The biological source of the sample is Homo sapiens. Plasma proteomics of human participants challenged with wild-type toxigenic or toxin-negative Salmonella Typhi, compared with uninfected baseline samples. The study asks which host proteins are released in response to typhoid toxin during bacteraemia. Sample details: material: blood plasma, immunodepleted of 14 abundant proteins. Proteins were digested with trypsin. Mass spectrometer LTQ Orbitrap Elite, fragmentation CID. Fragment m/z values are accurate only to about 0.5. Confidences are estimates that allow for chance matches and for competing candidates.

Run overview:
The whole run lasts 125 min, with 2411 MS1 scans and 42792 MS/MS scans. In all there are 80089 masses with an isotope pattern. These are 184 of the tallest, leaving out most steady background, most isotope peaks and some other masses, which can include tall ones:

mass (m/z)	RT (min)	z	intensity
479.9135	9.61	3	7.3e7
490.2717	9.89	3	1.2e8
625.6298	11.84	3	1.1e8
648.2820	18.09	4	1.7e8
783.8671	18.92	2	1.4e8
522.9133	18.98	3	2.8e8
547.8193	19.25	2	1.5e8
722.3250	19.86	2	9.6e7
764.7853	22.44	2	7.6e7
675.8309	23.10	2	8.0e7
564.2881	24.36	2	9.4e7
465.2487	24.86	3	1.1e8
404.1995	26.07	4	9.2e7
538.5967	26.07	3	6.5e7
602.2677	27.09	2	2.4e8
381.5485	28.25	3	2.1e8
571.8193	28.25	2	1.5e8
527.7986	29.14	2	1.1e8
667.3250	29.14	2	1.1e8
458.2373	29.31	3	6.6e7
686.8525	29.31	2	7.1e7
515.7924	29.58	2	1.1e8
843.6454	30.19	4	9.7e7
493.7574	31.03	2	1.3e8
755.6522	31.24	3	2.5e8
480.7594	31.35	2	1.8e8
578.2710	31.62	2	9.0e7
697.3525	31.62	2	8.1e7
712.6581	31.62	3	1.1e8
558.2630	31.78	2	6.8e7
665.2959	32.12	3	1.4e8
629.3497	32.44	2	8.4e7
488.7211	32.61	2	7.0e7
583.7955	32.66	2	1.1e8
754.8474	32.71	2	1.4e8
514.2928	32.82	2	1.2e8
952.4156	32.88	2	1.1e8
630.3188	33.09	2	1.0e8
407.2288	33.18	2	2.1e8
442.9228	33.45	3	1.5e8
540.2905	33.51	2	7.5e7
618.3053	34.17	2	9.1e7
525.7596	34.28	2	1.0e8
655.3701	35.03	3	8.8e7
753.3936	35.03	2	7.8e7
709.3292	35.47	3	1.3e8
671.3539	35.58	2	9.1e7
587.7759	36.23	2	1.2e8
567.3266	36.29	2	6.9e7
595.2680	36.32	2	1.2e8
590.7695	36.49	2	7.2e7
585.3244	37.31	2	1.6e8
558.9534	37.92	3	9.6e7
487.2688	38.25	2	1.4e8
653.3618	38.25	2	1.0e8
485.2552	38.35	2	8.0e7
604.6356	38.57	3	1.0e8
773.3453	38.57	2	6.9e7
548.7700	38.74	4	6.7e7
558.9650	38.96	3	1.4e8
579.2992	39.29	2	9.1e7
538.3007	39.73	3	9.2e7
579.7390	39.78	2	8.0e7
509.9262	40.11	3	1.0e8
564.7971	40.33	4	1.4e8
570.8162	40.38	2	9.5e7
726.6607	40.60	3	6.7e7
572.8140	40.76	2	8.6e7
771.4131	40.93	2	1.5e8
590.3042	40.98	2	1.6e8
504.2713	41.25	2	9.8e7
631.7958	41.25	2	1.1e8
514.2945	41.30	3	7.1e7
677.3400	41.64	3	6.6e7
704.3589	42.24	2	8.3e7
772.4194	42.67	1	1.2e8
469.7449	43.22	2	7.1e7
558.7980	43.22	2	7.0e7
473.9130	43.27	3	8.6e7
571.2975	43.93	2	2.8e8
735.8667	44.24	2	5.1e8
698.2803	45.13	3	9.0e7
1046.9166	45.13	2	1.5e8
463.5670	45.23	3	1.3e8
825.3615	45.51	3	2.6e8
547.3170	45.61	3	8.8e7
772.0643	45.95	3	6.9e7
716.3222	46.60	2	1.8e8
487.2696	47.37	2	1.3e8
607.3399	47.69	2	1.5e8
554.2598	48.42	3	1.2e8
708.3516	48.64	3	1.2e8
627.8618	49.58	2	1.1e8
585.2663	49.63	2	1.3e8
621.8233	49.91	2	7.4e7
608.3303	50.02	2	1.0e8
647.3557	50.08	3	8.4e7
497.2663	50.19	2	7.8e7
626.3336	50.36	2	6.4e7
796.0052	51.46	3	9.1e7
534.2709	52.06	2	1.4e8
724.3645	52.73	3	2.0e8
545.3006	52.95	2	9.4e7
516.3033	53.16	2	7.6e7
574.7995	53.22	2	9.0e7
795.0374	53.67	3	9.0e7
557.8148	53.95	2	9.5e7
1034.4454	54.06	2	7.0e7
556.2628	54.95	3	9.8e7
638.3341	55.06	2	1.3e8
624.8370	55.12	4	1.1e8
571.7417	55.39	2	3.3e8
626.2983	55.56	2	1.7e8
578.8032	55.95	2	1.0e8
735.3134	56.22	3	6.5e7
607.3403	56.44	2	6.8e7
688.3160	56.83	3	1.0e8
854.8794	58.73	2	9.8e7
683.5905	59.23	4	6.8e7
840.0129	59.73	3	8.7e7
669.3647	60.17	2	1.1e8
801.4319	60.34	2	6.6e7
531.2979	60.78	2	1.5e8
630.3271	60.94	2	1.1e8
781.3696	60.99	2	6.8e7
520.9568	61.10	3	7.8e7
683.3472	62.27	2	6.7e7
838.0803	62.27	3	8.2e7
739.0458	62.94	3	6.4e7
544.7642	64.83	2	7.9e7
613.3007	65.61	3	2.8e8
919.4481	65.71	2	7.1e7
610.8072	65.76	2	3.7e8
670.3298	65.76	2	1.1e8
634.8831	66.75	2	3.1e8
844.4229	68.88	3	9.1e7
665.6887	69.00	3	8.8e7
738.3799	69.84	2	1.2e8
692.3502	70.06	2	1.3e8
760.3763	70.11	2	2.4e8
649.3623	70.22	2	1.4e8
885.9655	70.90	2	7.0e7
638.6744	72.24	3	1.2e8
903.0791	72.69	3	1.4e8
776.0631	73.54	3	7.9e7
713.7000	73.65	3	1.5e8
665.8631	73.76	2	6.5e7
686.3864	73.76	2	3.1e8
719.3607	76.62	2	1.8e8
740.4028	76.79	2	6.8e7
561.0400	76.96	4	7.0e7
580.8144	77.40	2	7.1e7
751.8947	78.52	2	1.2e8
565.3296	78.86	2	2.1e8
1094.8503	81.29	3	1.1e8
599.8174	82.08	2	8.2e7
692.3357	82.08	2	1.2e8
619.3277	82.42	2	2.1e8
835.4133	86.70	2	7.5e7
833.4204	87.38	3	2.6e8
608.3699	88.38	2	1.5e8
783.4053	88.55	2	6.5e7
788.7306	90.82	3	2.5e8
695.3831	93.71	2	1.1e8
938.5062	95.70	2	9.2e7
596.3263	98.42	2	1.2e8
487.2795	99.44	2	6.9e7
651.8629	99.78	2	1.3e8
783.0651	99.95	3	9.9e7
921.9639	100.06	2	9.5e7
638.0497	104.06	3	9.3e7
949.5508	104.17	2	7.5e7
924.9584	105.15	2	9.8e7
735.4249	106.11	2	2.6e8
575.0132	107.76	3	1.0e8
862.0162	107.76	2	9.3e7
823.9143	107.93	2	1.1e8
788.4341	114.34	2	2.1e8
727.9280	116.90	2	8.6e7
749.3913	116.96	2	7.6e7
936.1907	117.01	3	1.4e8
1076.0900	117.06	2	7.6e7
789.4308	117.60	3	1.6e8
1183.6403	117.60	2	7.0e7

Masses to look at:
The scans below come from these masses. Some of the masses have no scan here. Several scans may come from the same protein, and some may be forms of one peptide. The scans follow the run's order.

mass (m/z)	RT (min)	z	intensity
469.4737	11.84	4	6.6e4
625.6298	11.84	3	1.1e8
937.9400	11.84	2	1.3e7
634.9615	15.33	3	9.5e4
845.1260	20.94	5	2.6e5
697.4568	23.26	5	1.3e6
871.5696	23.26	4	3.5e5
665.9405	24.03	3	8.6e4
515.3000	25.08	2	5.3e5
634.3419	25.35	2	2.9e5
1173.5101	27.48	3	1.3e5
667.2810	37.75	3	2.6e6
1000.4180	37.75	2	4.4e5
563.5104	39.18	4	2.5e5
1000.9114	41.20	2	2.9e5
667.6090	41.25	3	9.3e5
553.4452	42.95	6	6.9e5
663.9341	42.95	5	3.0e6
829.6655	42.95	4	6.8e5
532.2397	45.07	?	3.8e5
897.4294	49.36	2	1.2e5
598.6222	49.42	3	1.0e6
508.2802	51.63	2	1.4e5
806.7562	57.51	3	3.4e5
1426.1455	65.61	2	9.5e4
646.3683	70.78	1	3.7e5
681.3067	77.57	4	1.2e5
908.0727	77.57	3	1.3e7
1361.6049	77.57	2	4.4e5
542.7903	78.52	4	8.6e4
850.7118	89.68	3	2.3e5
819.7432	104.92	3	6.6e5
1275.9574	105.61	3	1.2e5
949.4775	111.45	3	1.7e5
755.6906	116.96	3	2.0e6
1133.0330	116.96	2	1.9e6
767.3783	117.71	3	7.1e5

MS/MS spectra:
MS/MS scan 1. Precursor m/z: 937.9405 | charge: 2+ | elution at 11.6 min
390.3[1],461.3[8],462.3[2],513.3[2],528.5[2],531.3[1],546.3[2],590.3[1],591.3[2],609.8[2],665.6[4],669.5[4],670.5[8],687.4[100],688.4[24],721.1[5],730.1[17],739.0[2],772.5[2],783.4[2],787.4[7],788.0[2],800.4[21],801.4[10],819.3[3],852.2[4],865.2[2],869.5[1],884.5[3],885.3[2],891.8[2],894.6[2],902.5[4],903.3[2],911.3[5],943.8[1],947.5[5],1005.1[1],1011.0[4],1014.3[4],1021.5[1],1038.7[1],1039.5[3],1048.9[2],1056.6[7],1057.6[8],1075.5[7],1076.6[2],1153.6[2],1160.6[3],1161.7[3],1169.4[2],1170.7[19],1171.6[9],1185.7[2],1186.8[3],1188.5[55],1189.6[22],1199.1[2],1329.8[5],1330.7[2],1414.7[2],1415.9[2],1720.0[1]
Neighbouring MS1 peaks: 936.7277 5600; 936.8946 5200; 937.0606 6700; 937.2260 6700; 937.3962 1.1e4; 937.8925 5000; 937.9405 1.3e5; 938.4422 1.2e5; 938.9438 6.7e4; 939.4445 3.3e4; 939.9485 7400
Best hit: ATEDEGSEQKIPEATNR
Confidence: 0.99
From: Antithrombin-III (SERPINC1, P01008)
Peak labels: 390.3 y3; 461.3 y4; 462.3 y4+i; 546.3 b5; 590.3 y5; 665.6 y12²⁺; 670.5 y6-NH3; 687.4 y6; 688.4 y6+i; 721.1 y13-H2O²⁺; 730.1 y13²⁺; 783.4 y7-NH3; 787.4 y14²⁺; 800.4 y7; 819.3 b8; 852.2 y15²⁺; 902.5 y16²⁺; 947.5 b9; 1039.5 y9-NH3; 1056.6 y9; 1057.6 b10-H2O; 1075.5 b10; 1076.6 b10+i; 1160.6 a11; 1170.7 b11-H2O; 1171.6 b11-H2O+i; 1185.7 y10; 1188.5 b11; 1189.6 b11+i; 1329.8 y12; 1330.7 y12+i; 1414.7 b13; 1415.9 b13+i

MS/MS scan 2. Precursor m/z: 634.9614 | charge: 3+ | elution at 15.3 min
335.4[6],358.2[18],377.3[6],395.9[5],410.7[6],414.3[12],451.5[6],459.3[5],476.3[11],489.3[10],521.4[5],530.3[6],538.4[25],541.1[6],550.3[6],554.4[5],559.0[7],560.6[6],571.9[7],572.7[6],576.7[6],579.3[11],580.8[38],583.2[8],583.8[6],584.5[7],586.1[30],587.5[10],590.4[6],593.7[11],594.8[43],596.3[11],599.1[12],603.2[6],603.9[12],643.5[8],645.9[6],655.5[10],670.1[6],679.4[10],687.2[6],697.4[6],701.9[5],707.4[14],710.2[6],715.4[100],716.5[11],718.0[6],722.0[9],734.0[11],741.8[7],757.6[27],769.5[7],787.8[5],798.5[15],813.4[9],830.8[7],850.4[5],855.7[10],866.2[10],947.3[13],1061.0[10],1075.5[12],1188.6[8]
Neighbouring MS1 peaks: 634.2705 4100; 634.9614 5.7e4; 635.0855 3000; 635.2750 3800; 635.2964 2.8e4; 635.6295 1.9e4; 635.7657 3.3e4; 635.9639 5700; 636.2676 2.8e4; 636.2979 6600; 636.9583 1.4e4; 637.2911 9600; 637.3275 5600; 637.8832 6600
Against scan 1, this peptide measures about 28.00 Da heavier. Shared peaks include scan 1's b9, b10 and b11. Moved by the same mass, divided by the ion's charge: that scan's y4 to 489.3, y6 to 715.4, y12²⁺ to 679.4, y15²⁺ to 866.2.
Best hit: ATEDEGSEQKIPEAT[+27.9949]NR
Confidence: 0.80
From: Antithrombin-III (SERPINC1, P01008), if the peptide is right
Peak labels: 358.2 y6²⁺; 489.3 y4; 538.4 b10²⁺; 594.8 b11²⁺; 603.2 b6; 643.5 b12²⁺; 679.4 y12²⁺; 697.4 y6-H2O; 715.4 y6; 716.5 y6+i; 866.2 y15²⁺; 947.3 b9; 1075.5 b10; 1188.6 b11

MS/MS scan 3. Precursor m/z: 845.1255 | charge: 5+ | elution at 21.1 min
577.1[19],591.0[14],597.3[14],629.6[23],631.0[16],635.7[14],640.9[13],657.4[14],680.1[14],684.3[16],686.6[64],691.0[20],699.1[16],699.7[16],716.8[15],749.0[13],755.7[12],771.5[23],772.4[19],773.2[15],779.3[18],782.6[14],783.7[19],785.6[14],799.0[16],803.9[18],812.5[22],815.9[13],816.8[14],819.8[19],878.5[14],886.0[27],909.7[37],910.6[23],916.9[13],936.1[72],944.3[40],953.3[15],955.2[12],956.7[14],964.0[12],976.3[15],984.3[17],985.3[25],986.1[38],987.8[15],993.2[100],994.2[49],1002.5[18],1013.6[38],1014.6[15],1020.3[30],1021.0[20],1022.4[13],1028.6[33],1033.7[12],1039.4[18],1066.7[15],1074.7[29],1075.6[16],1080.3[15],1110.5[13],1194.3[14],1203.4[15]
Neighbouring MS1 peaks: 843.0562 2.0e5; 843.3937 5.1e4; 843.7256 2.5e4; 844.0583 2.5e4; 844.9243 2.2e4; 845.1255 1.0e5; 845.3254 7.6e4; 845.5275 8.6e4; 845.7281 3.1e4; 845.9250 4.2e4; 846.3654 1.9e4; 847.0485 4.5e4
Best hit: TLDHDRC[+57.0215]DQHTDC[+57.0215]YSC[+57.0215]TANTNDC[+57.0215]HWC[+57.0215]NDHC[+57.0215]VPR selected as M+1
Confidence: 0.20
Other possibilities: TLDHDRC[+57.0215]DQHTDC[+57.0215]YSC[+57.0215]TANTNDC[+57.0215]HWC[+57.0215]N[+0.9840]DHC[+57.0215]VPR (0.05); TLDHDRC[+57.0215]DQHTDC[+57.0215]YSC[+57.0215]TAN[+0.9840]TNDC[+57.0215]HWC[+57.0215]NDHC[+57.0215]VPR (0.05)
From: Attractin (ATRN, O75882), if the peptide is right
Peak labels for the first candidate: 909.7 b14²⁺ or y21³⁺; 936.1 y14²⁺; 993.2 y15²⁺; 1013.6 b8; 1014.6 b8+i; 1028.6 y16²⁺

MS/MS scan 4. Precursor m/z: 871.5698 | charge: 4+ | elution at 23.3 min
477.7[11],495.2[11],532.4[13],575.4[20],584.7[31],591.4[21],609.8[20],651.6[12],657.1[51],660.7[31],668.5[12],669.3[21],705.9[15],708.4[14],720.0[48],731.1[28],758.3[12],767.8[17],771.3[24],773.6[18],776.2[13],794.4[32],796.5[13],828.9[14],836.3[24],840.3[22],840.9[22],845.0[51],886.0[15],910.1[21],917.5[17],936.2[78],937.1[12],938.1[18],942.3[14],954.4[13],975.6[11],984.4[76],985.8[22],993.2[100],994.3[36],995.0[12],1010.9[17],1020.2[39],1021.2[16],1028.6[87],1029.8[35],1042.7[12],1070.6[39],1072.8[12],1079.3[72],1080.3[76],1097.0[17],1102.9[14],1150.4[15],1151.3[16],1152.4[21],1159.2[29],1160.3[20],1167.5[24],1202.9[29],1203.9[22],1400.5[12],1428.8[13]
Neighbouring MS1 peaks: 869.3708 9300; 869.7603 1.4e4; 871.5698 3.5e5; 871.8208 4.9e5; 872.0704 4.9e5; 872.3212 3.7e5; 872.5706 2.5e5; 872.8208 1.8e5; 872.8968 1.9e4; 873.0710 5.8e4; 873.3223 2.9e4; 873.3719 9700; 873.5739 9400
Best hit: C[+57.0215]DQHTDC[+57.0215]YSC[+57.0215]TANTNDC[+57.0215]HWC[+57.0215]NDHC[+57.0215]VPR
Confidence: 0.90
From: Attractin (ATRN, O75882)
Peak labels: 584.7 b9²⁺ or y13-H2O³⁺; 668.5 y5; 720.0 y17³⁺; 936.2 y14²⁺; 993.2 y15²⁺; 1028.6 y16²⁺; 1079.3 y17²⁺; 1080.3 b8; 1159.2 y18²⁺; 1167.5 b9; 1202.9 y19²⁺

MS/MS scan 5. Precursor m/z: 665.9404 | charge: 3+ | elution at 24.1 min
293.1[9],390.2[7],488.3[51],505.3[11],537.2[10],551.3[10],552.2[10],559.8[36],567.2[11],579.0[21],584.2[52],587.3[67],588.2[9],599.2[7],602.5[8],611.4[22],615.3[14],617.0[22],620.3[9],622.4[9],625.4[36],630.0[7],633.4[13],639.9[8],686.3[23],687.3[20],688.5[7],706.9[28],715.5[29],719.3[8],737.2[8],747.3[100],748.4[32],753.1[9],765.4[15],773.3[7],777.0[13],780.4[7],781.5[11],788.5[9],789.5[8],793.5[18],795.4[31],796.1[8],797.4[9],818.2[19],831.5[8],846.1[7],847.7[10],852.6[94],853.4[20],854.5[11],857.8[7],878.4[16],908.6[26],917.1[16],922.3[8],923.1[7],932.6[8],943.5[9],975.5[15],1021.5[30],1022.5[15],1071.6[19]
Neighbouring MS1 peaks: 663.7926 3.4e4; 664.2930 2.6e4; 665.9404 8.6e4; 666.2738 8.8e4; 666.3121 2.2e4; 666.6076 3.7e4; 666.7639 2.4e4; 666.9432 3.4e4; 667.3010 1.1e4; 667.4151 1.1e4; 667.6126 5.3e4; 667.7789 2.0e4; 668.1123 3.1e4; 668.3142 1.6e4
Best hit: YENC[+57.0215]PKDNPMYYC[+57.0215]NK
Confidence: 0.99
From: Attractin (ATRN, O75882)
Peak labels: 293.1 b2; 390.2 b3-NH3; 488.3 y7²⁺; 559.8 b9²⁺; 567.2 b4; 584.2 y4; 625.4 b10²⁺; 715.5 y11²⁺; 747.3 y5; 748.4 y5+i; 788.5 b12²⁺; 795.4 y12²⁺; 852.6 y13²⁺; 878.4 y6; 975.5 y7; 1021.5 b8; 1022.5 b8+i

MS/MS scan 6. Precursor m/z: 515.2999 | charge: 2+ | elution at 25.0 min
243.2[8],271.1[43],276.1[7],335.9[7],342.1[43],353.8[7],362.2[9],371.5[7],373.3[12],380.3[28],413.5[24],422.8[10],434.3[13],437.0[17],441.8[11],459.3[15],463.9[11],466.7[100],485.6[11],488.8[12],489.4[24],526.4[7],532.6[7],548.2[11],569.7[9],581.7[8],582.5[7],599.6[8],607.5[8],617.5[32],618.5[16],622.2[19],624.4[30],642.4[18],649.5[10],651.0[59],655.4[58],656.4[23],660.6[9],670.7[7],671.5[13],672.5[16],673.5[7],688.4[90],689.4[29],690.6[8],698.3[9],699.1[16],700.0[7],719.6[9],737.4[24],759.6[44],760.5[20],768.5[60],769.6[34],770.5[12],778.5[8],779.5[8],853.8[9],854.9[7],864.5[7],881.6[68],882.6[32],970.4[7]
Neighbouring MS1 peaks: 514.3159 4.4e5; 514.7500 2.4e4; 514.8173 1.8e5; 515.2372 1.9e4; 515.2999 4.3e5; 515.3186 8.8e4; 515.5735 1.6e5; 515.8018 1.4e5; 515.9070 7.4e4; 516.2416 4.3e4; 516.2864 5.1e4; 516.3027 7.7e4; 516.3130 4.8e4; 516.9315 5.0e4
Best hit: [+27.9949]-ELAAQTIKK
Confidence: 0.90
From: Inter-alpha-trypsin inhibitor heavy chain H1 (ITIH1, P19827)
Peak labels: 243.2 a2; 271.1 b2; 335.9 y6-H2O²⁺; 342.1 b3; 380.3 y7²⁺; 413.5 b4; 437.0 y8²⁺; 489.4 y4; 617.5 y5; 618.5 y5+i; 624.4 b6-H2O; 642.4 b6; 671.5 y6-NH3; 688.4 y6; 689.4 y6+i; 737.4 b7-H2O; 759.6 y7; 760.5 y7+i

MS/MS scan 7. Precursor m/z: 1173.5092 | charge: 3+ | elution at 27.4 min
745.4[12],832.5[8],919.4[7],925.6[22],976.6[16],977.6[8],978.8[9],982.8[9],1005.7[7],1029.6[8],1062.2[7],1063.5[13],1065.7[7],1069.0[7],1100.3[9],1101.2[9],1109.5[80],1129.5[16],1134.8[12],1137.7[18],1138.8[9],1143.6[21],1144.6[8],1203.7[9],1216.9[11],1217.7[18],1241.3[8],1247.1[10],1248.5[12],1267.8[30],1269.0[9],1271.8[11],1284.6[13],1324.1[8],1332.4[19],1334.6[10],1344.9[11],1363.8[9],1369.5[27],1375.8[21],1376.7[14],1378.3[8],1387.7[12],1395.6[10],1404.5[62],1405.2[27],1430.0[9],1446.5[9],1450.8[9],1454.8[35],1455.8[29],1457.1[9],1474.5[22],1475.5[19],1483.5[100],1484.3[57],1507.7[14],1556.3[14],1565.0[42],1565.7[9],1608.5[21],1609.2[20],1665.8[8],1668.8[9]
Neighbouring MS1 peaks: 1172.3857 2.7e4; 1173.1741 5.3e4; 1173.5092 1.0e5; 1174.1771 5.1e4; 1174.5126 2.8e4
Best hit: GGSTSYGTGSETESPRN[+0.9840]PSSAGSWNSGSSGPGSTGNR
Confidence: 0.80
Other possibilities: GGSTSYGTGSETESPRNPSSAGSWNSGSSGPGSTGNR selected as M+1 (0.05)
From: Fibrinogen alpha chain (FGA, P02671)
Peak labels for the first candidate: 745.4 y8; 832.5 y9; 919.4 y10; 925.6 y20²⁺; 976.6 y11; 977.6 y11+i; 1063.5 y12; 1109.5 y23²⁺; 1217.7 y25²⁺; 1267.8 y26²⁺; 1363.8 y14; 1387.7 b29²⁺; 1404.5 y29²⁺; 1450.8 y15; 1454.8 y30²⁺; 1483.5 y31²⁺; 1507.7 y16; 1565.0 y32²⁺; 1608.5 y33²⁺; 1665.8 y18

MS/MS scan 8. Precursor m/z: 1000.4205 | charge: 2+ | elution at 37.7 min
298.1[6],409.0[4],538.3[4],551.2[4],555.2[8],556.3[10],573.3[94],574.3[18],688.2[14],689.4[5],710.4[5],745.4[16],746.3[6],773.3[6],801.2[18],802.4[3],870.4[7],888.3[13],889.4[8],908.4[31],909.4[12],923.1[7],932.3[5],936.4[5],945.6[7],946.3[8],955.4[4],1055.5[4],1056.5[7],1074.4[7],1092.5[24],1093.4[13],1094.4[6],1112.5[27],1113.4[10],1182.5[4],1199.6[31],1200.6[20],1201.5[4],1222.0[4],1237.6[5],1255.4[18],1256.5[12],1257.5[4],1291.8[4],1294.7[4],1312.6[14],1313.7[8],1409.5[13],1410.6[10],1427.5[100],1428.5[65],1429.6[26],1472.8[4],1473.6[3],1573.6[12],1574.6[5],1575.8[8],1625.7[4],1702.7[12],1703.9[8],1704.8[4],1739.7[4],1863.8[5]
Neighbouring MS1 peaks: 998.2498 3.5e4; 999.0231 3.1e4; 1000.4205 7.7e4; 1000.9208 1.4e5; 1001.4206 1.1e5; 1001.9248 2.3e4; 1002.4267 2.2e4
Best hit: HC[+57.0215]ETC[+57.0215]ISGFYGDPTNGGK
Confidence: 0.99
From: Attractin (ATRN, O75882)
Peak labels: 298.1 b2; 409.0 b3-H2O; 555.2 y6-H2O; 556.3 y6-NH3; 573.3 y6; 574.3 y6+i; 688.2 b5 or y7; 745.4 y8; 746.3 y8+i; 773.3 a6; 801.2 b6; 802.4 b6+i; 870.4 b7-H2O; 888.3 b7; 889.4 b7+i; 908.4 y9; 909.4 y9+i; 923.1 y17-H2O²⁺; 1055.5 y10; 1074.4 b9-H2O; 1092.5 b9; 1093.4 b9+i; 1112.5 y11; 1113.4 y11+i; 1182.5 y12-NH3; 1199.6 y12; 1200.6 y12+i; 1237.6 b10-H2O; 1255.4 b10; 1256.5 b10+i; 1294.7 y13-H2O; 1312.6 y13; 1313.7 y13+i; 1409.5 b12-H2O; 1410.6 b12-H2O+i; 1427.5 b12; 1428.5 b12+i; 1573.6 y15; 1574.6 y15+i; 1625.7 b14; 1702.7 y16; 1703.9 y16+i; 1739.7 b15

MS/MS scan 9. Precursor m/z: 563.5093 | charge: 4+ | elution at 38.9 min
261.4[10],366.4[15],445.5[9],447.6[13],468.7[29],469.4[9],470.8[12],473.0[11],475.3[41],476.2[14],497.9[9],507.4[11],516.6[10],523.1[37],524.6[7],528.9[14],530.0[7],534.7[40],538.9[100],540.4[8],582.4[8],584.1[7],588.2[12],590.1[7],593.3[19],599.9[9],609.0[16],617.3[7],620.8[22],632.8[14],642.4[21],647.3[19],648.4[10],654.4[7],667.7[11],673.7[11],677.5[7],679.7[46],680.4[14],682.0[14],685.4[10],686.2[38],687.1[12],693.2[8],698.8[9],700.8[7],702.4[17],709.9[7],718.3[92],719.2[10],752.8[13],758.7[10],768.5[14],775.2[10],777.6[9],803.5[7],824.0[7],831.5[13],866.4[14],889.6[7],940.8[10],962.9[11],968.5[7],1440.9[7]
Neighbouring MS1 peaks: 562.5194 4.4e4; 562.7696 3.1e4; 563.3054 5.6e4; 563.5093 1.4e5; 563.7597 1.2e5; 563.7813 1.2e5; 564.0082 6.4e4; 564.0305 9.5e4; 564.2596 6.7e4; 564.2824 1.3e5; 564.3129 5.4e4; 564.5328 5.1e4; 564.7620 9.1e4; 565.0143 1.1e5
Best hit: VPMM[+15.9949]LQDQEHHWYLHDR
Confidence: 0.55
Other possibilities: VPM[+15.9949]MLQDQEHHWYLHDR (0.40)
Localization is not certain.
From: Kallistatin (SERPINA4, P29622)
Peak labels for the first candidate: 445.5 y6²⁺; 475.3 b4; 476.2 b4+i; 540.4 y4; 582.4 y8²⁺; 588.2 b5; 593.3 y13³⁺; 647.3 y9²⁺; 682.0 b11²⁺; 685.4 y5-H2O; 693.2 b16³⁺; 718.3 y16³⁺; 768.5 y11²⁺; 775.2 b12²⁺; 803.5 a7; 831.5 b7; 962.9 y14²⁺

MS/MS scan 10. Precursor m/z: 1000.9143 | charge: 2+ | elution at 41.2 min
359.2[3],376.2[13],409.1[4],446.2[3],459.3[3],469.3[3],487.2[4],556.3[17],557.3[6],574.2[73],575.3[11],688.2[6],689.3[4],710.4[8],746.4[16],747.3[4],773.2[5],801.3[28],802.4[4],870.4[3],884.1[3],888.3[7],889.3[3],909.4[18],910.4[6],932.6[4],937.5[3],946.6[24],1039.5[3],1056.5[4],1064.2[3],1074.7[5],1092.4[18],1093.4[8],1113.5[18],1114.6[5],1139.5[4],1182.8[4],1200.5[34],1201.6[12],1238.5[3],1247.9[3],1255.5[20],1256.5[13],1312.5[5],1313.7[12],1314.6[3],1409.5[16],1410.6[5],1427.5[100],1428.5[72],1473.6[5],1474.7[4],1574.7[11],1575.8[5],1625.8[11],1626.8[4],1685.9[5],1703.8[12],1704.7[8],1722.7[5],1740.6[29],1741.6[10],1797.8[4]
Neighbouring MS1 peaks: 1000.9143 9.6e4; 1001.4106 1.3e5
Against scan 8, the neutral mass is about 0.99 Da heavier. Shared peaks include that scan's b6, b7, b9, b10, b12 and b14.
Best hit: HC[+57.0215]ETC[+57.0215]ISGFYGDPTN[+0.9840]GGK
Confidence: 0.95
From: Attractin (ATRN, O75882)
Peak labels: 359.2 y4-NH3; 376.2 y4; 409.1 b3-H2O; 446.2 y9-H2O²⁺; 459.3 y5-H2O; 556.3 y6-H2O; 574.2 y6; 575.3 y6+i; 688.2 b5; 689.3 y7; 746.4 y8; 747.3 y8+i; 773.2 a6; 801.3 b6; 802.4 b6+i; 870.4 b7-H2O; 888.3 b7; 889.3 b7+i; 909.4 y9; 910.4 y9+i; 932.6 y17²⁺; 1039.5 y10-NH3; 1056.5 y10; 1092.4 b9; 1093.4 b9+i; 1113.5 y11; 1114.6 y11+i; 1200.5 y12; 1201.6 y12+i; 1238.5 b10-NH3; 1255.5 b10; 1256.5 b10+i; 1312.5 b11; 1313.7 y13; 1314.6 y13+i; 1409.5 b12-H2O; 1410.6 b12-H2O+i; 1427.5 b12; 1428.5 b12+i; 1473.6 y14; 1474.7 y14+i; 1574.7 y15; 1575.8 y15+i; 1625.8 b14; 1626.8 b14+i; 1703.8 y16; 1704.7 y16+i; 1722.7 b15-H2O; 1740.6 b15; 1741.6 b15+i; 1797.8 b16

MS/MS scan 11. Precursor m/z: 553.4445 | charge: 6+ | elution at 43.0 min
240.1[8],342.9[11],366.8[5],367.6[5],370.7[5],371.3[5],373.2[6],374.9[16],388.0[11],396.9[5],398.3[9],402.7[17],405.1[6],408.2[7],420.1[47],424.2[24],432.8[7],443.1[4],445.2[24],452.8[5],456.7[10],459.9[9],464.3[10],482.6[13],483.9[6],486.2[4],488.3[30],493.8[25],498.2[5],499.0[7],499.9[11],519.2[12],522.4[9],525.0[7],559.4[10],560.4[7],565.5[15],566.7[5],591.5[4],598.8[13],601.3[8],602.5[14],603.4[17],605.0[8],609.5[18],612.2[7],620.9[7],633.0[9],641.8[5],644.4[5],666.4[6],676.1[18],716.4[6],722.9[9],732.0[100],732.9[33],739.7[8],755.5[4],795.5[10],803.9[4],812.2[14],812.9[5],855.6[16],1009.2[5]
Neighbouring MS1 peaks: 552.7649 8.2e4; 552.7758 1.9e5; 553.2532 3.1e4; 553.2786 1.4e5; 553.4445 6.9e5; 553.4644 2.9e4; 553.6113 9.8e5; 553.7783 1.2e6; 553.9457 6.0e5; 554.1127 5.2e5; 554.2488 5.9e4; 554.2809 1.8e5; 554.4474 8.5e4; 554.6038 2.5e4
Best hit: KGHVLFRPTVSQQQSC[+57.0215]PTC[+57.0215]STSLLN[+0.9840]GHFK
Confidence: 0.85
From: Inter-alpha-trypsin inhibitor heavy chain H1 (ITIH1, P19827)
Peak labels: 420.1 b7²⁺; 488.3 y4; 519.2 b9²⁺; 565.5 b15³⁺; 603.4 y5; 633.0 y11²⁺; 676.1 b12²⁺; 716.4 y6; 732.0 y13²⁺; 803.9 b14²⁺; 855.6 y15²⁺

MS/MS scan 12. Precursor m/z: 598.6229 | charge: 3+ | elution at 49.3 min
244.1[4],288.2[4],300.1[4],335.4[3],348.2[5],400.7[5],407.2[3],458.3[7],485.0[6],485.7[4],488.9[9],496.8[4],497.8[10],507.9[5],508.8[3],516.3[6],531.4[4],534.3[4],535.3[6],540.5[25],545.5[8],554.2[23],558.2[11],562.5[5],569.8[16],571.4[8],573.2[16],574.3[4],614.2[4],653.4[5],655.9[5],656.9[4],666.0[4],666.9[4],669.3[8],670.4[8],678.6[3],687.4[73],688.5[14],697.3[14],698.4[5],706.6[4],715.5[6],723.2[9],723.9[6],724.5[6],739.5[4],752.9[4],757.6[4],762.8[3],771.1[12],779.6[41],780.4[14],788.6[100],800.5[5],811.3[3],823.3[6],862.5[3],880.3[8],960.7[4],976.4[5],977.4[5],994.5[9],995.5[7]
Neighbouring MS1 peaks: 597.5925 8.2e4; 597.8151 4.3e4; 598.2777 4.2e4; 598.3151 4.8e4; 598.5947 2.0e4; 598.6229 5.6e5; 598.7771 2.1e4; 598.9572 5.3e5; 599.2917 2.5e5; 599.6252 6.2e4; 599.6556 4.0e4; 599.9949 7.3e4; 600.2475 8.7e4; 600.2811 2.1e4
Best hit: SMEDKGMTNINDGLLR
Confidence: 0.99
From: Inter-alpha-trypsin inhibitor heavy chain H3 (ITIH3, Q06033)
Peak labels: 288.2 y2; 348.2 b3; 458.3 y4; 488.9 b9-H2O²⁺; 497.8 b9²⁺; 545.5 b10-H2O²⁺; 554.2 b10²⁺; 569.8 y15³⁺; 573.2 y5 or b5-H2O; 687.4 y6; 688.5 y6+i; 697.3 b13²⁺; 723.9 y13²⁺; 779.6 b7 or y14-H2O²⁺; 788.6 y14²⁺; 800.5 y7; 880.3 b8; 994.5 b9; 995.5 b9+i

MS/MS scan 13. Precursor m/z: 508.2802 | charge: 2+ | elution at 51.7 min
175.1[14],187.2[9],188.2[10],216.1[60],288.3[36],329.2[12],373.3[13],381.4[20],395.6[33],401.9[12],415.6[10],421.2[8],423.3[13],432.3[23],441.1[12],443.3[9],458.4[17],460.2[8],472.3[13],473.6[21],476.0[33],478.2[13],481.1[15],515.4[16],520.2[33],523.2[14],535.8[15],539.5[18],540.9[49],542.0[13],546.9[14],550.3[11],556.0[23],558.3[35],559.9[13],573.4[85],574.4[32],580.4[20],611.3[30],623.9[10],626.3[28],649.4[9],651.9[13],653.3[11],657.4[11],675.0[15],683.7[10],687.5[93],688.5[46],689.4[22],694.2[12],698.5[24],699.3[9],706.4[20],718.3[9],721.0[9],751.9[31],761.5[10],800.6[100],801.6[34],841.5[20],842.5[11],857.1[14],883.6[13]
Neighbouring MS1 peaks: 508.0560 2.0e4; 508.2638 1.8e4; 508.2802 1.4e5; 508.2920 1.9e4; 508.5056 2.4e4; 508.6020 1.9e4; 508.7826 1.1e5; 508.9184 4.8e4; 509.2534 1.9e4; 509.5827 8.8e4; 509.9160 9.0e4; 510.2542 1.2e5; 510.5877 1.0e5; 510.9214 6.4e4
Compared with scan 12, this peptide measures about 778.30 Da lighter. The peaks in common include that scan's y2, y4, y6 and y7. Moved by the same mass: scan 12's b9 to 216.1 (b2 here).
Best hit: TNINDGLLR
Confidence: 0.99
From: Inter-alpha-trypsin inhibitor heavy chain H3 (ITIH3, Q06033)
Peak labels: 175.1 y1; 188.2 a2; 216.1 b2; 288.3 y2; 329.2 b3; 443.3 b4; 458.4 y4; 558.3 b5; 573.4 y5; 574.4 y5+i; 687.5 y6; 688.5 y6+i; 800.6 y7; 801.6 y7+i; 841.5 b8; 842.5 b8+i

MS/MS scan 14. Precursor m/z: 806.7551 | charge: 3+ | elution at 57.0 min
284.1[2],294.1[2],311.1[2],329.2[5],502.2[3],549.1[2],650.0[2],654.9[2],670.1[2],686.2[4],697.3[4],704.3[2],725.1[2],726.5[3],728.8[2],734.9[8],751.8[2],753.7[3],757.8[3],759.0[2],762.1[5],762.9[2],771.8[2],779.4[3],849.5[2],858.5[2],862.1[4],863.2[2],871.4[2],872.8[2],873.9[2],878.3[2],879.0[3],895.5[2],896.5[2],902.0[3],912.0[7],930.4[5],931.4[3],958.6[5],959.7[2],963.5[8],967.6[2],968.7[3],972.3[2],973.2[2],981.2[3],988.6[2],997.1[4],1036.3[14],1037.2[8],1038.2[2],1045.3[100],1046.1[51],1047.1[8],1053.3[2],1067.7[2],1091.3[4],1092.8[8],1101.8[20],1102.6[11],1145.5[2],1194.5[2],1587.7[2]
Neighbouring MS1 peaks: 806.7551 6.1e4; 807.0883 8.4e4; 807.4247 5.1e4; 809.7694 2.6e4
Best hit: SKLPGIVAEGRDDLYVSDAFHK selected as M+1
Confidence: 0.85
From: Antithrombin-III (SERPINC1, P01008)
Peak labels: 311.1 b3-H2O; 329.2 b3; 502.2 y4; 670.1 b13²⁺; 697.3 y19³⁺; 704.3 y6; 726.5 b14²⁺; 734.9 y20³⁺; 762.1 y13²⁺; 862.1 y15²⁺; 895.5 b9; 896.5 b9+i; 958.6 b18²⁺; 1036.3 y19-H2O²⁺; 1045.3 y19²⁺; 1092.8 y20-H2O²⁺; 1101.8 y20²⁺

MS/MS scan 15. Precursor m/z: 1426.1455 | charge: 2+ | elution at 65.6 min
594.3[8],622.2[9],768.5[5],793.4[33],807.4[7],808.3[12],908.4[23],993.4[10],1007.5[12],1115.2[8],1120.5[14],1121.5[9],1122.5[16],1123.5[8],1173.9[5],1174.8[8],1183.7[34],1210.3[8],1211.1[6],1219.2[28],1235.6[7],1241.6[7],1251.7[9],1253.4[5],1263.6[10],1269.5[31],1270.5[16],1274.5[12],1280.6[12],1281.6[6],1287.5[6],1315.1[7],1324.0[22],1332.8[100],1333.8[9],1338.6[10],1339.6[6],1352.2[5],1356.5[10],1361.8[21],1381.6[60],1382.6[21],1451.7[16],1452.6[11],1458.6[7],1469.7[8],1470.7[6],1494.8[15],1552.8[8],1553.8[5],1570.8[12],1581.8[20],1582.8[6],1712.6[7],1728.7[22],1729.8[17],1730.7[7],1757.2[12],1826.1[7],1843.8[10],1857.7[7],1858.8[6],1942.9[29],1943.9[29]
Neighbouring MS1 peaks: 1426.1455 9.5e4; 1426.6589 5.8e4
Best hit: ADVQAHGEGQEFSITC[+57.0215]LVDEEEMKK selected as M+1
Confidence: 0.90
From: Inter-alpha-trypsin inhibitor heavy chain H1 (ITIH1, P19827)
Peak labels: 594.3 a6; 622.2 b6; 793.4 y6; 808.3 b8; 908.4 y7; 993.4 b10; 1007.5 y8; 1115.2 y19²⁺; 1120.5 y9; 1121.5 y9+i; 1122.5 b11; 1123.5 b11+i; 1183.7 y20²⁺; 1210.3 y21-H2O²⁺; 1219.2 y21²⁺; 1241.6 a12; 1263.6 y10-NH3; 1269.5 b12; 1270.5 b12+i; 1280.6 y10; 1281.6 y10+i; 1332.8 y23²⁺; 1338.6 b13-H2O; 1356.5 b13; 1381.6 y11; 1382.6 y11+i; 1451.7 b14-H2O; 1469.7 b14; 1470.7 b14+i; 1494.8 y12; 1552.8 b15-H2O; 1570.8 b15; 1581.8 y13; 1582.8 y13+i; 1712.6 b16-H2O; 1843.8 b17; 1857.7 y15; 1858.8 y15+i; 1942.9 b18; 1943.9 b18+i

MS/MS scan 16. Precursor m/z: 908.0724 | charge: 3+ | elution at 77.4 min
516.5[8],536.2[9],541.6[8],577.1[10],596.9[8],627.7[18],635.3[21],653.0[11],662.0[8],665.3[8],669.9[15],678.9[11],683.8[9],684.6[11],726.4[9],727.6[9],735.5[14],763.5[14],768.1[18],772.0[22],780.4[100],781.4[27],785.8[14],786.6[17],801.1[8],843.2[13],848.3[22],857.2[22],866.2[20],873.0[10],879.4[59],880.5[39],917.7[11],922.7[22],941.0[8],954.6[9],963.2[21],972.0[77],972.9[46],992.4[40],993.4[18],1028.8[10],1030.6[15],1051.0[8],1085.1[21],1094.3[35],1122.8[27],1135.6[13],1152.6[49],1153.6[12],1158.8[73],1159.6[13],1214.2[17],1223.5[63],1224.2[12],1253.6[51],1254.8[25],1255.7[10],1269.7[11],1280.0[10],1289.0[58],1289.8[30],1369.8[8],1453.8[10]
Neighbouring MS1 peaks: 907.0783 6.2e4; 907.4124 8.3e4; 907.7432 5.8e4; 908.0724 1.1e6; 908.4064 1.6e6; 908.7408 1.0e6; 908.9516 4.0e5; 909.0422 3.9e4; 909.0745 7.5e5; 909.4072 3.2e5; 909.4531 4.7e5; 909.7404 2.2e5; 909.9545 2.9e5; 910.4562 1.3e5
Best hit: ADVQAHGEGQEFSITC[+57.0215]LVDEEEMK
Confidence: 0.99
From: Inter-alpha-trypsin inhibitor heavy chain H1 (ITIH1, P19827)
Peak labels: 536.2 y4; 577.1 y9²⁺; 635.3 b12²⁺; 665.3 y5; 669.9 b13-H2O²⁺; 678.9 b13²⁺; 683.8 y11²⁺; 726.4 b14-H2O²⁺; 735.5 b14²⁺; 780.4 y6; 781.4 y6+i; 785.8 b15²⁺; 801.1 y13²⁺; 879.4 y7; 880.5 y7+i; 922.7 b17²⁺; 963.2 b18-H2O²⁺; 972.0 b18²⁺; 992.4 y8; 1051.0 y18²⁺; 1085.1 b20-H2O²⁺; 1094.3 b20²⁺; 1135.6 y9-NH3; 1152.6 y9; 1153.6 y9+i; 1158.8 b21²⁺; 1214.2 b22-H2O²⁺; 1253.6 y10; 1254.8 y10+i; 1269.7 b12; 1289.0 b23²⁺; 1453.8 y12

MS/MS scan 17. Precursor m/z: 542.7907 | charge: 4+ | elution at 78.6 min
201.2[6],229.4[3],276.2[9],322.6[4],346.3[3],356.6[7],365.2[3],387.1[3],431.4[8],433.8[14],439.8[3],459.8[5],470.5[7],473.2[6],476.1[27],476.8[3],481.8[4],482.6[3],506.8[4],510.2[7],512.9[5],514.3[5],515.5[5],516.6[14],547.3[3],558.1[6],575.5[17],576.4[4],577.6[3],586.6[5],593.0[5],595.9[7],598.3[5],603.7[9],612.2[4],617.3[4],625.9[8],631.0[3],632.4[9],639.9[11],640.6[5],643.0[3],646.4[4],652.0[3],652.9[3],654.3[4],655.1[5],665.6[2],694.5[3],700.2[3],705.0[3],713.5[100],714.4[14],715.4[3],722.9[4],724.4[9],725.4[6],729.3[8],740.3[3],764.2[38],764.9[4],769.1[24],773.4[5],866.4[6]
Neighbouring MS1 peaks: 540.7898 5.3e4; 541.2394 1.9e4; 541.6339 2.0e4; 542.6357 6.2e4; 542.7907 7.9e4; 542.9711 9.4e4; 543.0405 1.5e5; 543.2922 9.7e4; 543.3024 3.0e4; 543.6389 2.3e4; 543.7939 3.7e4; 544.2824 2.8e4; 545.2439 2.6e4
Best hit: none found

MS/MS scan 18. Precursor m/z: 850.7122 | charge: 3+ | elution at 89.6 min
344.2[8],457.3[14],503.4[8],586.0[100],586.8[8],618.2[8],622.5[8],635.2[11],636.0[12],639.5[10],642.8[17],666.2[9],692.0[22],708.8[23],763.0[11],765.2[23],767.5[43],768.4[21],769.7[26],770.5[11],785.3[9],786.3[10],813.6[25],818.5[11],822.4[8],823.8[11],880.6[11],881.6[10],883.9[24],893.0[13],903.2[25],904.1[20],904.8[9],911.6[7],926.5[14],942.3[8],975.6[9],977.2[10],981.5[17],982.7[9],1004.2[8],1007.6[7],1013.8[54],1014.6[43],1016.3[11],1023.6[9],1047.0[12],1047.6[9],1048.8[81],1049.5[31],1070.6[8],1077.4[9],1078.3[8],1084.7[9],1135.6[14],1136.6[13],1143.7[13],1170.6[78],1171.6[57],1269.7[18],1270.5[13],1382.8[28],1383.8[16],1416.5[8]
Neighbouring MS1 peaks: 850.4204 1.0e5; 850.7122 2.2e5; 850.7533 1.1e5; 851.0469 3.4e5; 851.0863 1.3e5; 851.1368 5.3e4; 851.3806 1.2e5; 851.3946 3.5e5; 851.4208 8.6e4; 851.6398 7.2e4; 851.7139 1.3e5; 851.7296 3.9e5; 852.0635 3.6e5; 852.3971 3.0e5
Best hit: SC[+57.0215]PTC[+57.0215]TDSLLN[+0.9840]GDFTITYDVNR
Confidence: 0.70
From: Inter-alpha-trypsin inhibitor heavy chain H3 (ITIH3, Q06033), if the peptide is right
Peak labels: 503.4 y4; 622.5 y10²⁺; 666.2 y5; 708.8 y12²⁺; 765.2 y13²⁺; 767.5 y6; 768.4 y6+i; 785.3 b14²⁺; 822.4 b7; 880.6 y7; 981.5 y8; 982.7 y8+i; 1135.6 b10

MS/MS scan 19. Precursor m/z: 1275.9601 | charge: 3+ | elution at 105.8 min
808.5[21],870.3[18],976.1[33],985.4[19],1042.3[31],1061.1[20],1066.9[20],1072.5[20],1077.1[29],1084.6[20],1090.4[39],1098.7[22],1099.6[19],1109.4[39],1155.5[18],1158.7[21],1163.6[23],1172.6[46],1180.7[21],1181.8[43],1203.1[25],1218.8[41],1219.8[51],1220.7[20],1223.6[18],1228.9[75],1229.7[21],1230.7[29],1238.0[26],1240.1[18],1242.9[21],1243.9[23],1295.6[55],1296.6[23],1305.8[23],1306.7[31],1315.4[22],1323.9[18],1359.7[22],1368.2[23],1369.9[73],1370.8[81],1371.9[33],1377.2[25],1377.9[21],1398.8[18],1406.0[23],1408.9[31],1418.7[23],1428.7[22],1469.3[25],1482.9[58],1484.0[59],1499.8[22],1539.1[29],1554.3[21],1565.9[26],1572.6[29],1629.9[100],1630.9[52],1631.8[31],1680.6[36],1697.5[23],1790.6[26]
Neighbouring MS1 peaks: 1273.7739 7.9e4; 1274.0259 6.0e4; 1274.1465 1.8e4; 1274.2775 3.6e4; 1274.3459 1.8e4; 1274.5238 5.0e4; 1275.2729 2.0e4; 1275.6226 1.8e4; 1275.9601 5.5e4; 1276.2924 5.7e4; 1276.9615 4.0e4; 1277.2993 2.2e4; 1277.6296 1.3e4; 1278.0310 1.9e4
Best hit: FATTFYQHLADSKNDNDNIFLSPLSISTAFAM[+15.9949]TK selected as M+1
Confidence: 0.60
Other possibilities: FATTFYQHLADSKNDN[+0.9840]DNIFLSPLSISTAFAM[+15.9949]TK (0.15); FATTFYQHLADSKNDNDN[+0.9840]IFLSPLSISTAFAM[+15.9949]TK (0.10)
From: Antithrombin-III (SERPINC1, P01008), if the peptide is right
Peak labels for the first candidate: 870.3 b15²⁺; 976.1 b17-H2O²⁺; 1042.3 b18²⁺; 1072.5 y10; 1098.7 b19²⁺; 1109.4 b9; 1180.7 b10; 1203.1 y32³⁺; 1219.8 b21-H2O²⁺; 1228.9 b21²⁺; 1295.6 b11; 1296.6 b11+i; 1368.2 b24-H2O²⁺; 1369.9 y13; 1377.2 b24²⁺; 1482.9 y14; 1484.0 y27²⁺; 1629.9 y15; 1630.9 y15+i; 1680.6 b30²⁺

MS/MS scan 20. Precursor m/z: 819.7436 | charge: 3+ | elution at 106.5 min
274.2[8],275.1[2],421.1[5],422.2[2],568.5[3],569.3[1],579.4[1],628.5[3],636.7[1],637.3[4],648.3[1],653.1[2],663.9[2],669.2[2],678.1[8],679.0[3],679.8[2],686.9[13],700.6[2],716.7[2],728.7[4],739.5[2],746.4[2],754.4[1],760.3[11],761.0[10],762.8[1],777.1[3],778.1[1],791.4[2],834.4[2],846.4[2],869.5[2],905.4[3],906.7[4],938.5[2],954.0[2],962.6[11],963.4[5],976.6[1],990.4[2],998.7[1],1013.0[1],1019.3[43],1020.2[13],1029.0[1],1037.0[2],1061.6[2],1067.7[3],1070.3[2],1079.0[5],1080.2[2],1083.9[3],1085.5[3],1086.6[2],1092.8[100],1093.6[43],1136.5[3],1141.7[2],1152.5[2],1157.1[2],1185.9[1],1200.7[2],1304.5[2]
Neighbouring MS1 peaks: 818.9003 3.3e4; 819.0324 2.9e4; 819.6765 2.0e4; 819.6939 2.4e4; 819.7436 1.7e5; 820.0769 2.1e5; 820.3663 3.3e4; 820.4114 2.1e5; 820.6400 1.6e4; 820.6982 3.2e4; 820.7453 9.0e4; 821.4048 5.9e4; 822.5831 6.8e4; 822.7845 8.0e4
Best hit: GAGSLELYLDC[+57.0215]IQVDSVHN[+0.9840]LPR
Confidence: 0.85
From: Thrombospondin-4 (THBS4, P35443)
Peak labels: 628.5 b7; 637.3 y5; 760.3 b14²⁺; 938.5 y8; 1019.3 b10; 1020.2 b10+i; 1136.5 y19²⁺; 1200.7 y21²⁺

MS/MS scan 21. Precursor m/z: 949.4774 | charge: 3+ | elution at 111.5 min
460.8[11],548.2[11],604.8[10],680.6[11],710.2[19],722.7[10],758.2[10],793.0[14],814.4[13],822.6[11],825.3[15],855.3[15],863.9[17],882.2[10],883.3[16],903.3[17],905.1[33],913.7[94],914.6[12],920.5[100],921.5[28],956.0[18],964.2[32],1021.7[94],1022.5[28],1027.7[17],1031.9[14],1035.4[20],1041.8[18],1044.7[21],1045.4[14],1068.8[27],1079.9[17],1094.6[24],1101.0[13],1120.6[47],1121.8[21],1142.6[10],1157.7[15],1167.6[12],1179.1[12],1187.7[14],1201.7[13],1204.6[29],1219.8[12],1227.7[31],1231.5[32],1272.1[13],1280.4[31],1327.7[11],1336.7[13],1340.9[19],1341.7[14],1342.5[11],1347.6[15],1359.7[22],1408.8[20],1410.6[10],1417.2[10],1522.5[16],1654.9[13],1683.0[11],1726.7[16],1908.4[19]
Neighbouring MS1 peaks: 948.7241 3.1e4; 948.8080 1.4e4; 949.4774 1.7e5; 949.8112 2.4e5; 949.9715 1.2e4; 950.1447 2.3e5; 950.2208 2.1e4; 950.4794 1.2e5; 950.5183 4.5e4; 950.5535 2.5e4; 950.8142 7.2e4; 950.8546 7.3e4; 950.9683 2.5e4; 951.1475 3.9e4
Best hit: ANLSSQALQMSLDYGFVTPLTSM[+15.9949]SIR
Confidence: 0.90
From: Inter-alpha-trypsin inhibitor heavy chain H1 (ITIH1, P19827)
Peak labels: 460.8 y8²⁺; 680.6 b13²⁺; 710.2 y6; 793.0 y14-H2O²⁺; 863.9 b16²⁺; 913.7 b17²⁺; 920.5 y8; 921.5 y8+i; 964.2 b18²⁺; 1021.7 y9; 1022.5 y9+i; 1031.9 y18²⁺; 1044.7 b10; 1120.6 y10; 1121.8 y10+i; 1187.7 y21²⁺; 1227.7 b23-H2O²⁺ or b12-NH3; 1231.5 y22²⁺; 1280.4 b24²⁺; 1327.7 b25-H2O²⁺; 1336.7 b25²⁺; 1359.7 b13; 1726.7 b16

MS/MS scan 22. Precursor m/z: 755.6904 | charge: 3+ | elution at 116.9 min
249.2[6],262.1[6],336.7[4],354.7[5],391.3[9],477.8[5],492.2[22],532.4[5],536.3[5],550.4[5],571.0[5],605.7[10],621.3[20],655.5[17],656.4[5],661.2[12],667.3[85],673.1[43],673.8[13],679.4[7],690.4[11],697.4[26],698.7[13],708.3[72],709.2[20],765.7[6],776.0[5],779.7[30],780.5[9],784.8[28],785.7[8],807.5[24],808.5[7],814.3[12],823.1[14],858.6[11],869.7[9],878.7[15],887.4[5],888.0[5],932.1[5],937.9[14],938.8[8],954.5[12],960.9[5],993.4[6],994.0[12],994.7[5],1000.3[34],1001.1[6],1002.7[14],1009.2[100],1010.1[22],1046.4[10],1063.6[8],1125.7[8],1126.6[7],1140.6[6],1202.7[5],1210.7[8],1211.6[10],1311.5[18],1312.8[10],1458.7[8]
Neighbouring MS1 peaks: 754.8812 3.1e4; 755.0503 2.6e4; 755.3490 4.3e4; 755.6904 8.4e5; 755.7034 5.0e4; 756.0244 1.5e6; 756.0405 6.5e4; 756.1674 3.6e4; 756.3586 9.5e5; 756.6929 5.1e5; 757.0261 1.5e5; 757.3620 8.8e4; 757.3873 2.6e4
Best hit: TFPGFFSPMLGEFVSETESR
Confidence: 0.99
From: Fibrinogen alpha chain (FGA, P02671)
Peak labels: 249.2 b2; 262.1 y2; 354.7 y6²⁺; 391.3 y3; 477.8 y8²⁺; 492.2 y4; 532.4 b5-H2O; 550.4 b5; 571.0 y10²⁺; 621.3 y5; 679.4 b6-H2O; 690.4 y6-H2O; 697.4 b6; 708.3 y6; 709.2 y6+i; 776.0 y14-H2O²⁺; 779.7 b14²⁺; 784.8 y14²⁺; 807.5 y7; 808.5 y7+i; 823.1 b15²⁺; 858.6 y15²⁺; 878.7 b16-H2O²⁺; 887.4 b16²⁺; 932.1 y16²⁺; 937.9 b17²⁺; 954.5 y8; 993.4 b18-H2O²⁺; 1000.3 y18-H2O²⁺ or y18-NH3²⁺; 1002.7 b18²⁺; 1009.2 y18²⁺; 1046.4 b19²⁺; 1125.7 b10; 1140.6 y10; 1311.5 b12; 1458.7 b13

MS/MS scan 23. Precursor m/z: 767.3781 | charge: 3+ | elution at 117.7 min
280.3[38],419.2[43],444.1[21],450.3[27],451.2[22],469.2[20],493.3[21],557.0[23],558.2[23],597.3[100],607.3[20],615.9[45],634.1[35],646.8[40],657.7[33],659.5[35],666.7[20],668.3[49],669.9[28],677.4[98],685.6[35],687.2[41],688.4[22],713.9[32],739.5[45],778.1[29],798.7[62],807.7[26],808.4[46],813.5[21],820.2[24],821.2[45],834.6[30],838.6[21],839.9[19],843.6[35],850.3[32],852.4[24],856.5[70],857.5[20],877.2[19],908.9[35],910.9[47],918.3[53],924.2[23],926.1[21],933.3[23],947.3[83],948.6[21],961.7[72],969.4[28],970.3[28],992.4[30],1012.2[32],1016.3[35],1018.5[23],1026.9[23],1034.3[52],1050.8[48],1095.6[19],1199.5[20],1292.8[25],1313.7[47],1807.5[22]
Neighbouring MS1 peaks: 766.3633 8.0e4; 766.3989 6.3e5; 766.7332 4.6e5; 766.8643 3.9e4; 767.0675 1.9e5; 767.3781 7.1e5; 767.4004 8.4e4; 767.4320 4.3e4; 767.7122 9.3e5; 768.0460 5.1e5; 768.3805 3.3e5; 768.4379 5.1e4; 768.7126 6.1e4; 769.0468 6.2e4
Best hit: N[+0.9840]DNDNIFLSPLSISTAFAMTK
Confidence: 0.40
Other possibilities: NDN[+0.9840]DNIFLSPLSISTAFAMTK (0.30); NDNDN[+0.9840]IFLSPLSISTAFAMTK (0.15)
Localization is not certain.
From: Antithrombin-III (SERPINC1, P01008)
Peak labels for the first candidate: 450.3 y4; 557.0 b5-NH3 or b10-H2O²⁺; 597.3 y5; 634.1 y12²⁺; 666.7 b12²⁺; 668.3 y6; 677.4 y13²⁺; 687.2 b6; 688.4 b6+i; 713.9 b13-H2O²⁺; 807.7 y15²⁺ or b15-H2O²⁺; 843.6 b16-H2O²⁺; 852.4 b16²⁺; 856.5 y8; 857.5 y8+i; 926.1 b17²⁺; 947.3 b8; 961.7 b18²⁺; 969.4 y9; 1018.5 b19-H2O²⁺ or b19-NH3²⁺; 1034.3 b9

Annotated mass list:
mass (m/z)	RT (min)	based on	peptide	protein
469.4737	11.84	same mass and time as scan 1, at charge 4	ATEDEGSEQKIPEATNR	SERPINC1
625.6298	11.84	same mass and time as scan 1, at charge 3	ATEDEGSEQKIPEATNR	SERPINC1
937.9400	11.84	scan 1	ATEDEGSEQKIPEATNR	SERPINC1
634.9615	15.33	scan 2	ATEDEGSEQKIPEAT[+27.9949]NR (uncertain)	SERPINC1, if the peptide is right
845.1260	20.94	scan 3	TLDHDRC[+57.0215]DQHTDC[+57.0215]YSC[+57.0215]TANTNDC[+57.0215]HWC[+57.0215]NDHC[+57.0215]VPR selected as M+1 (only a guess)	ATRN, if the peptide is right
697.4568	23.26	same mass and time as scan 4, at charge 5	C[+57.0215]DQHTDC[+57.0215]YSC[+57.0215]TANTNDC[+57.0215]HWC[+57.0215]NDHC[+57.0215]VPR	ATRN
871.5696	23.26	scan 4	C[+57.0215]DQHTDC[+57.0215]YSC[+57.0215]TANTNDC[+57.0215]HWC[+57.0215]NDHC[+57.0215]VPR	ATRN
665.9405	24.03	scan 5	YENC[+57.0215]PKDNPMYYC[+57.0215]NK	ATRN
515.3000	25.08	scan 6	[+27.9949]-ELAAQTIKK	ITIH1
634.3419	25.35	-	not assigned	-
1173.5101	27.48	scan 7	GGSTSYGTGSETESPRN[+0.9840]PSSAGSWNSGSSGPGSTGNR (modification uncertain)	FGA
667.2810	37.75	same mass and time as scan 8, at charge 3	HC[+57.0215]ETC[+57.0215]ISGFYGDPTNGGK	ATRN
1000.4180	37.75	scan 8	HC[+57.0215]ETC[+57.0215]ISGFYGDPTNGGK	ATRN
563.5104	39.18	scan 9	VPMM[+15.9949]LQDQEHHWYLHDR (site uncertain)	SERPINA4
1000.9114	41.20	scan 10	HC[+57.0215]ETC[+57.0215]ISGFYGDPTN[+0.9840]GGK	ATRN
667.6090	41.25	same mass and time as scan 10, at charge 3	HC[+57.0215]ETC[+57.0215]ISGFYGDPTN[+0.9840]GGK	ATRN
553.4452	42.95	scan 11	KGHVLFRPTVSQQQSC[+57.0215]PTC[+57.0215]STSLLN[+0.9840]GHFK	ITIH1
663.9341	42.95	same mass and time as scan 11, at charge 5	KGHVLFRPTVSQQQSC[+57.0215]PTC[+57.0215]STSLLN[+0.9840]GHFK	ITIH1
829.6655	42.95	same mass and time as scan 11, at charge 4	KGHVLFRPTVSQQQSC[+57.0215]PTC[+57.0215]STSLLN[+0.9840]GHFK	ITIH1
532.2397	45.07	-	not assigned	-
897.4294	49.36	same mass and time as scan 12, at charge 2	SMEDKGMTNINDGLLR	ITIH3
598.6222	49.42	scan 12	SMEDKGMTNINDGLLR	ITIH3
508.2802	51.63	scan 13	TNINDGLLR	ITIH3
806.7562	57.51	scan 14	SKLPGIVAEGRDDLYVSDAFHK selected as M+1	SERPINC1
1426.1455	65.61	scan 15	ADVQAHGEGQEFSITC[+57.0215]LVDEEEMKK selected as M+1	ITIH1
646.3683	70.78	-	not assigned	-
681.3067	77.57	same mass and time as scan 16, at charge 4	ADVQAHGEGQEFSITC[+57.0215]LVDEEEMK	ITIH1
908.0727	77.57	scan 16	ADVQAHGEGQEFSITC[+57.0215]LVDEEEMK	ITIH1
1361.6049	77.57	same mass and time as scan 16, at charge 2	ADVQAHGEGQEFSITC[+57.0215]LVDEEEMK	ITIH1
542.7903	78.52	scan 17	not assigned	-
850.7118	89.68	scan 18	SC[+57.0215]PTC[+57.0215]TDSLLN[+0.9840]GDFTITYDVNR (uncertain)	ITIH3, if the peptide is right
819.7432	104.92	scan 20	GAGSLELYLDC[+57.0215]IQVDSVHN[+0.9840]LPR	THBS4
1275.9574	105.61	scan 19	FATTFYQHLADSKNDNDNIFLSPLSISTAFAM[+15.9949]TK selected as M+1 (uncertain)	SERPINC1, if the peptide is right
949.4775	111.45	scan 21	ANLSSQALQMSLDYGFVTPLTSM[+15.9949]SIR	ITIH1
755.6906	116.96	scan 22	TFPGFFSPMLGEFVSETESR	FGA
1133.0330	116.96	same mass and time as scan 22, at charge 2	TFPGFFSPMLGEFVSETESR	FGA
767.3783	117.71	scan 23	N[+0.9840]DNDNIFLSPLSISTAFAMTK (site uncertain)	SERPINC1

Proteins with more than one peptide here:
- Scans 1, 14 and 23: 3 peptides of Antithrombin-III (SERPINC1, P01008). These scans cover residues 62-78, 103-123 and 381-402 of its 464 residues. Scans 2 and 19 may belong here too.
- Scans 4, 5, 8 and 10: 3 peptides of Attractin (ATRN, O75882). These scans cover residues 704-730, 744-758 and 1088-1105 of its 1429 residues. Scan 3 may belong here too.
- Scans 6, 11, 15, 16 and 21: 5 peptides of Inter-alpha-trypsin inhibitor heavy chain H1 (ITIH1, P19827). These scans cover residues 215-223, 229-257, 525-549 and 587-612 of its 911 residues.
- Scans 7 and 22: 2 peptides of Fibrinogen alpha chain (FGA, P02671). These scans cover residues 272-308 and 528-547 of its 866 residues.
- Scans 12 and 13: 2 peptides of Inter-alpha-trypsin inhibitor heavy chain H3 (ITIH3, Q06033). These scans cover residues 353-368 of its 890 residues. Scan 18 may belong here too.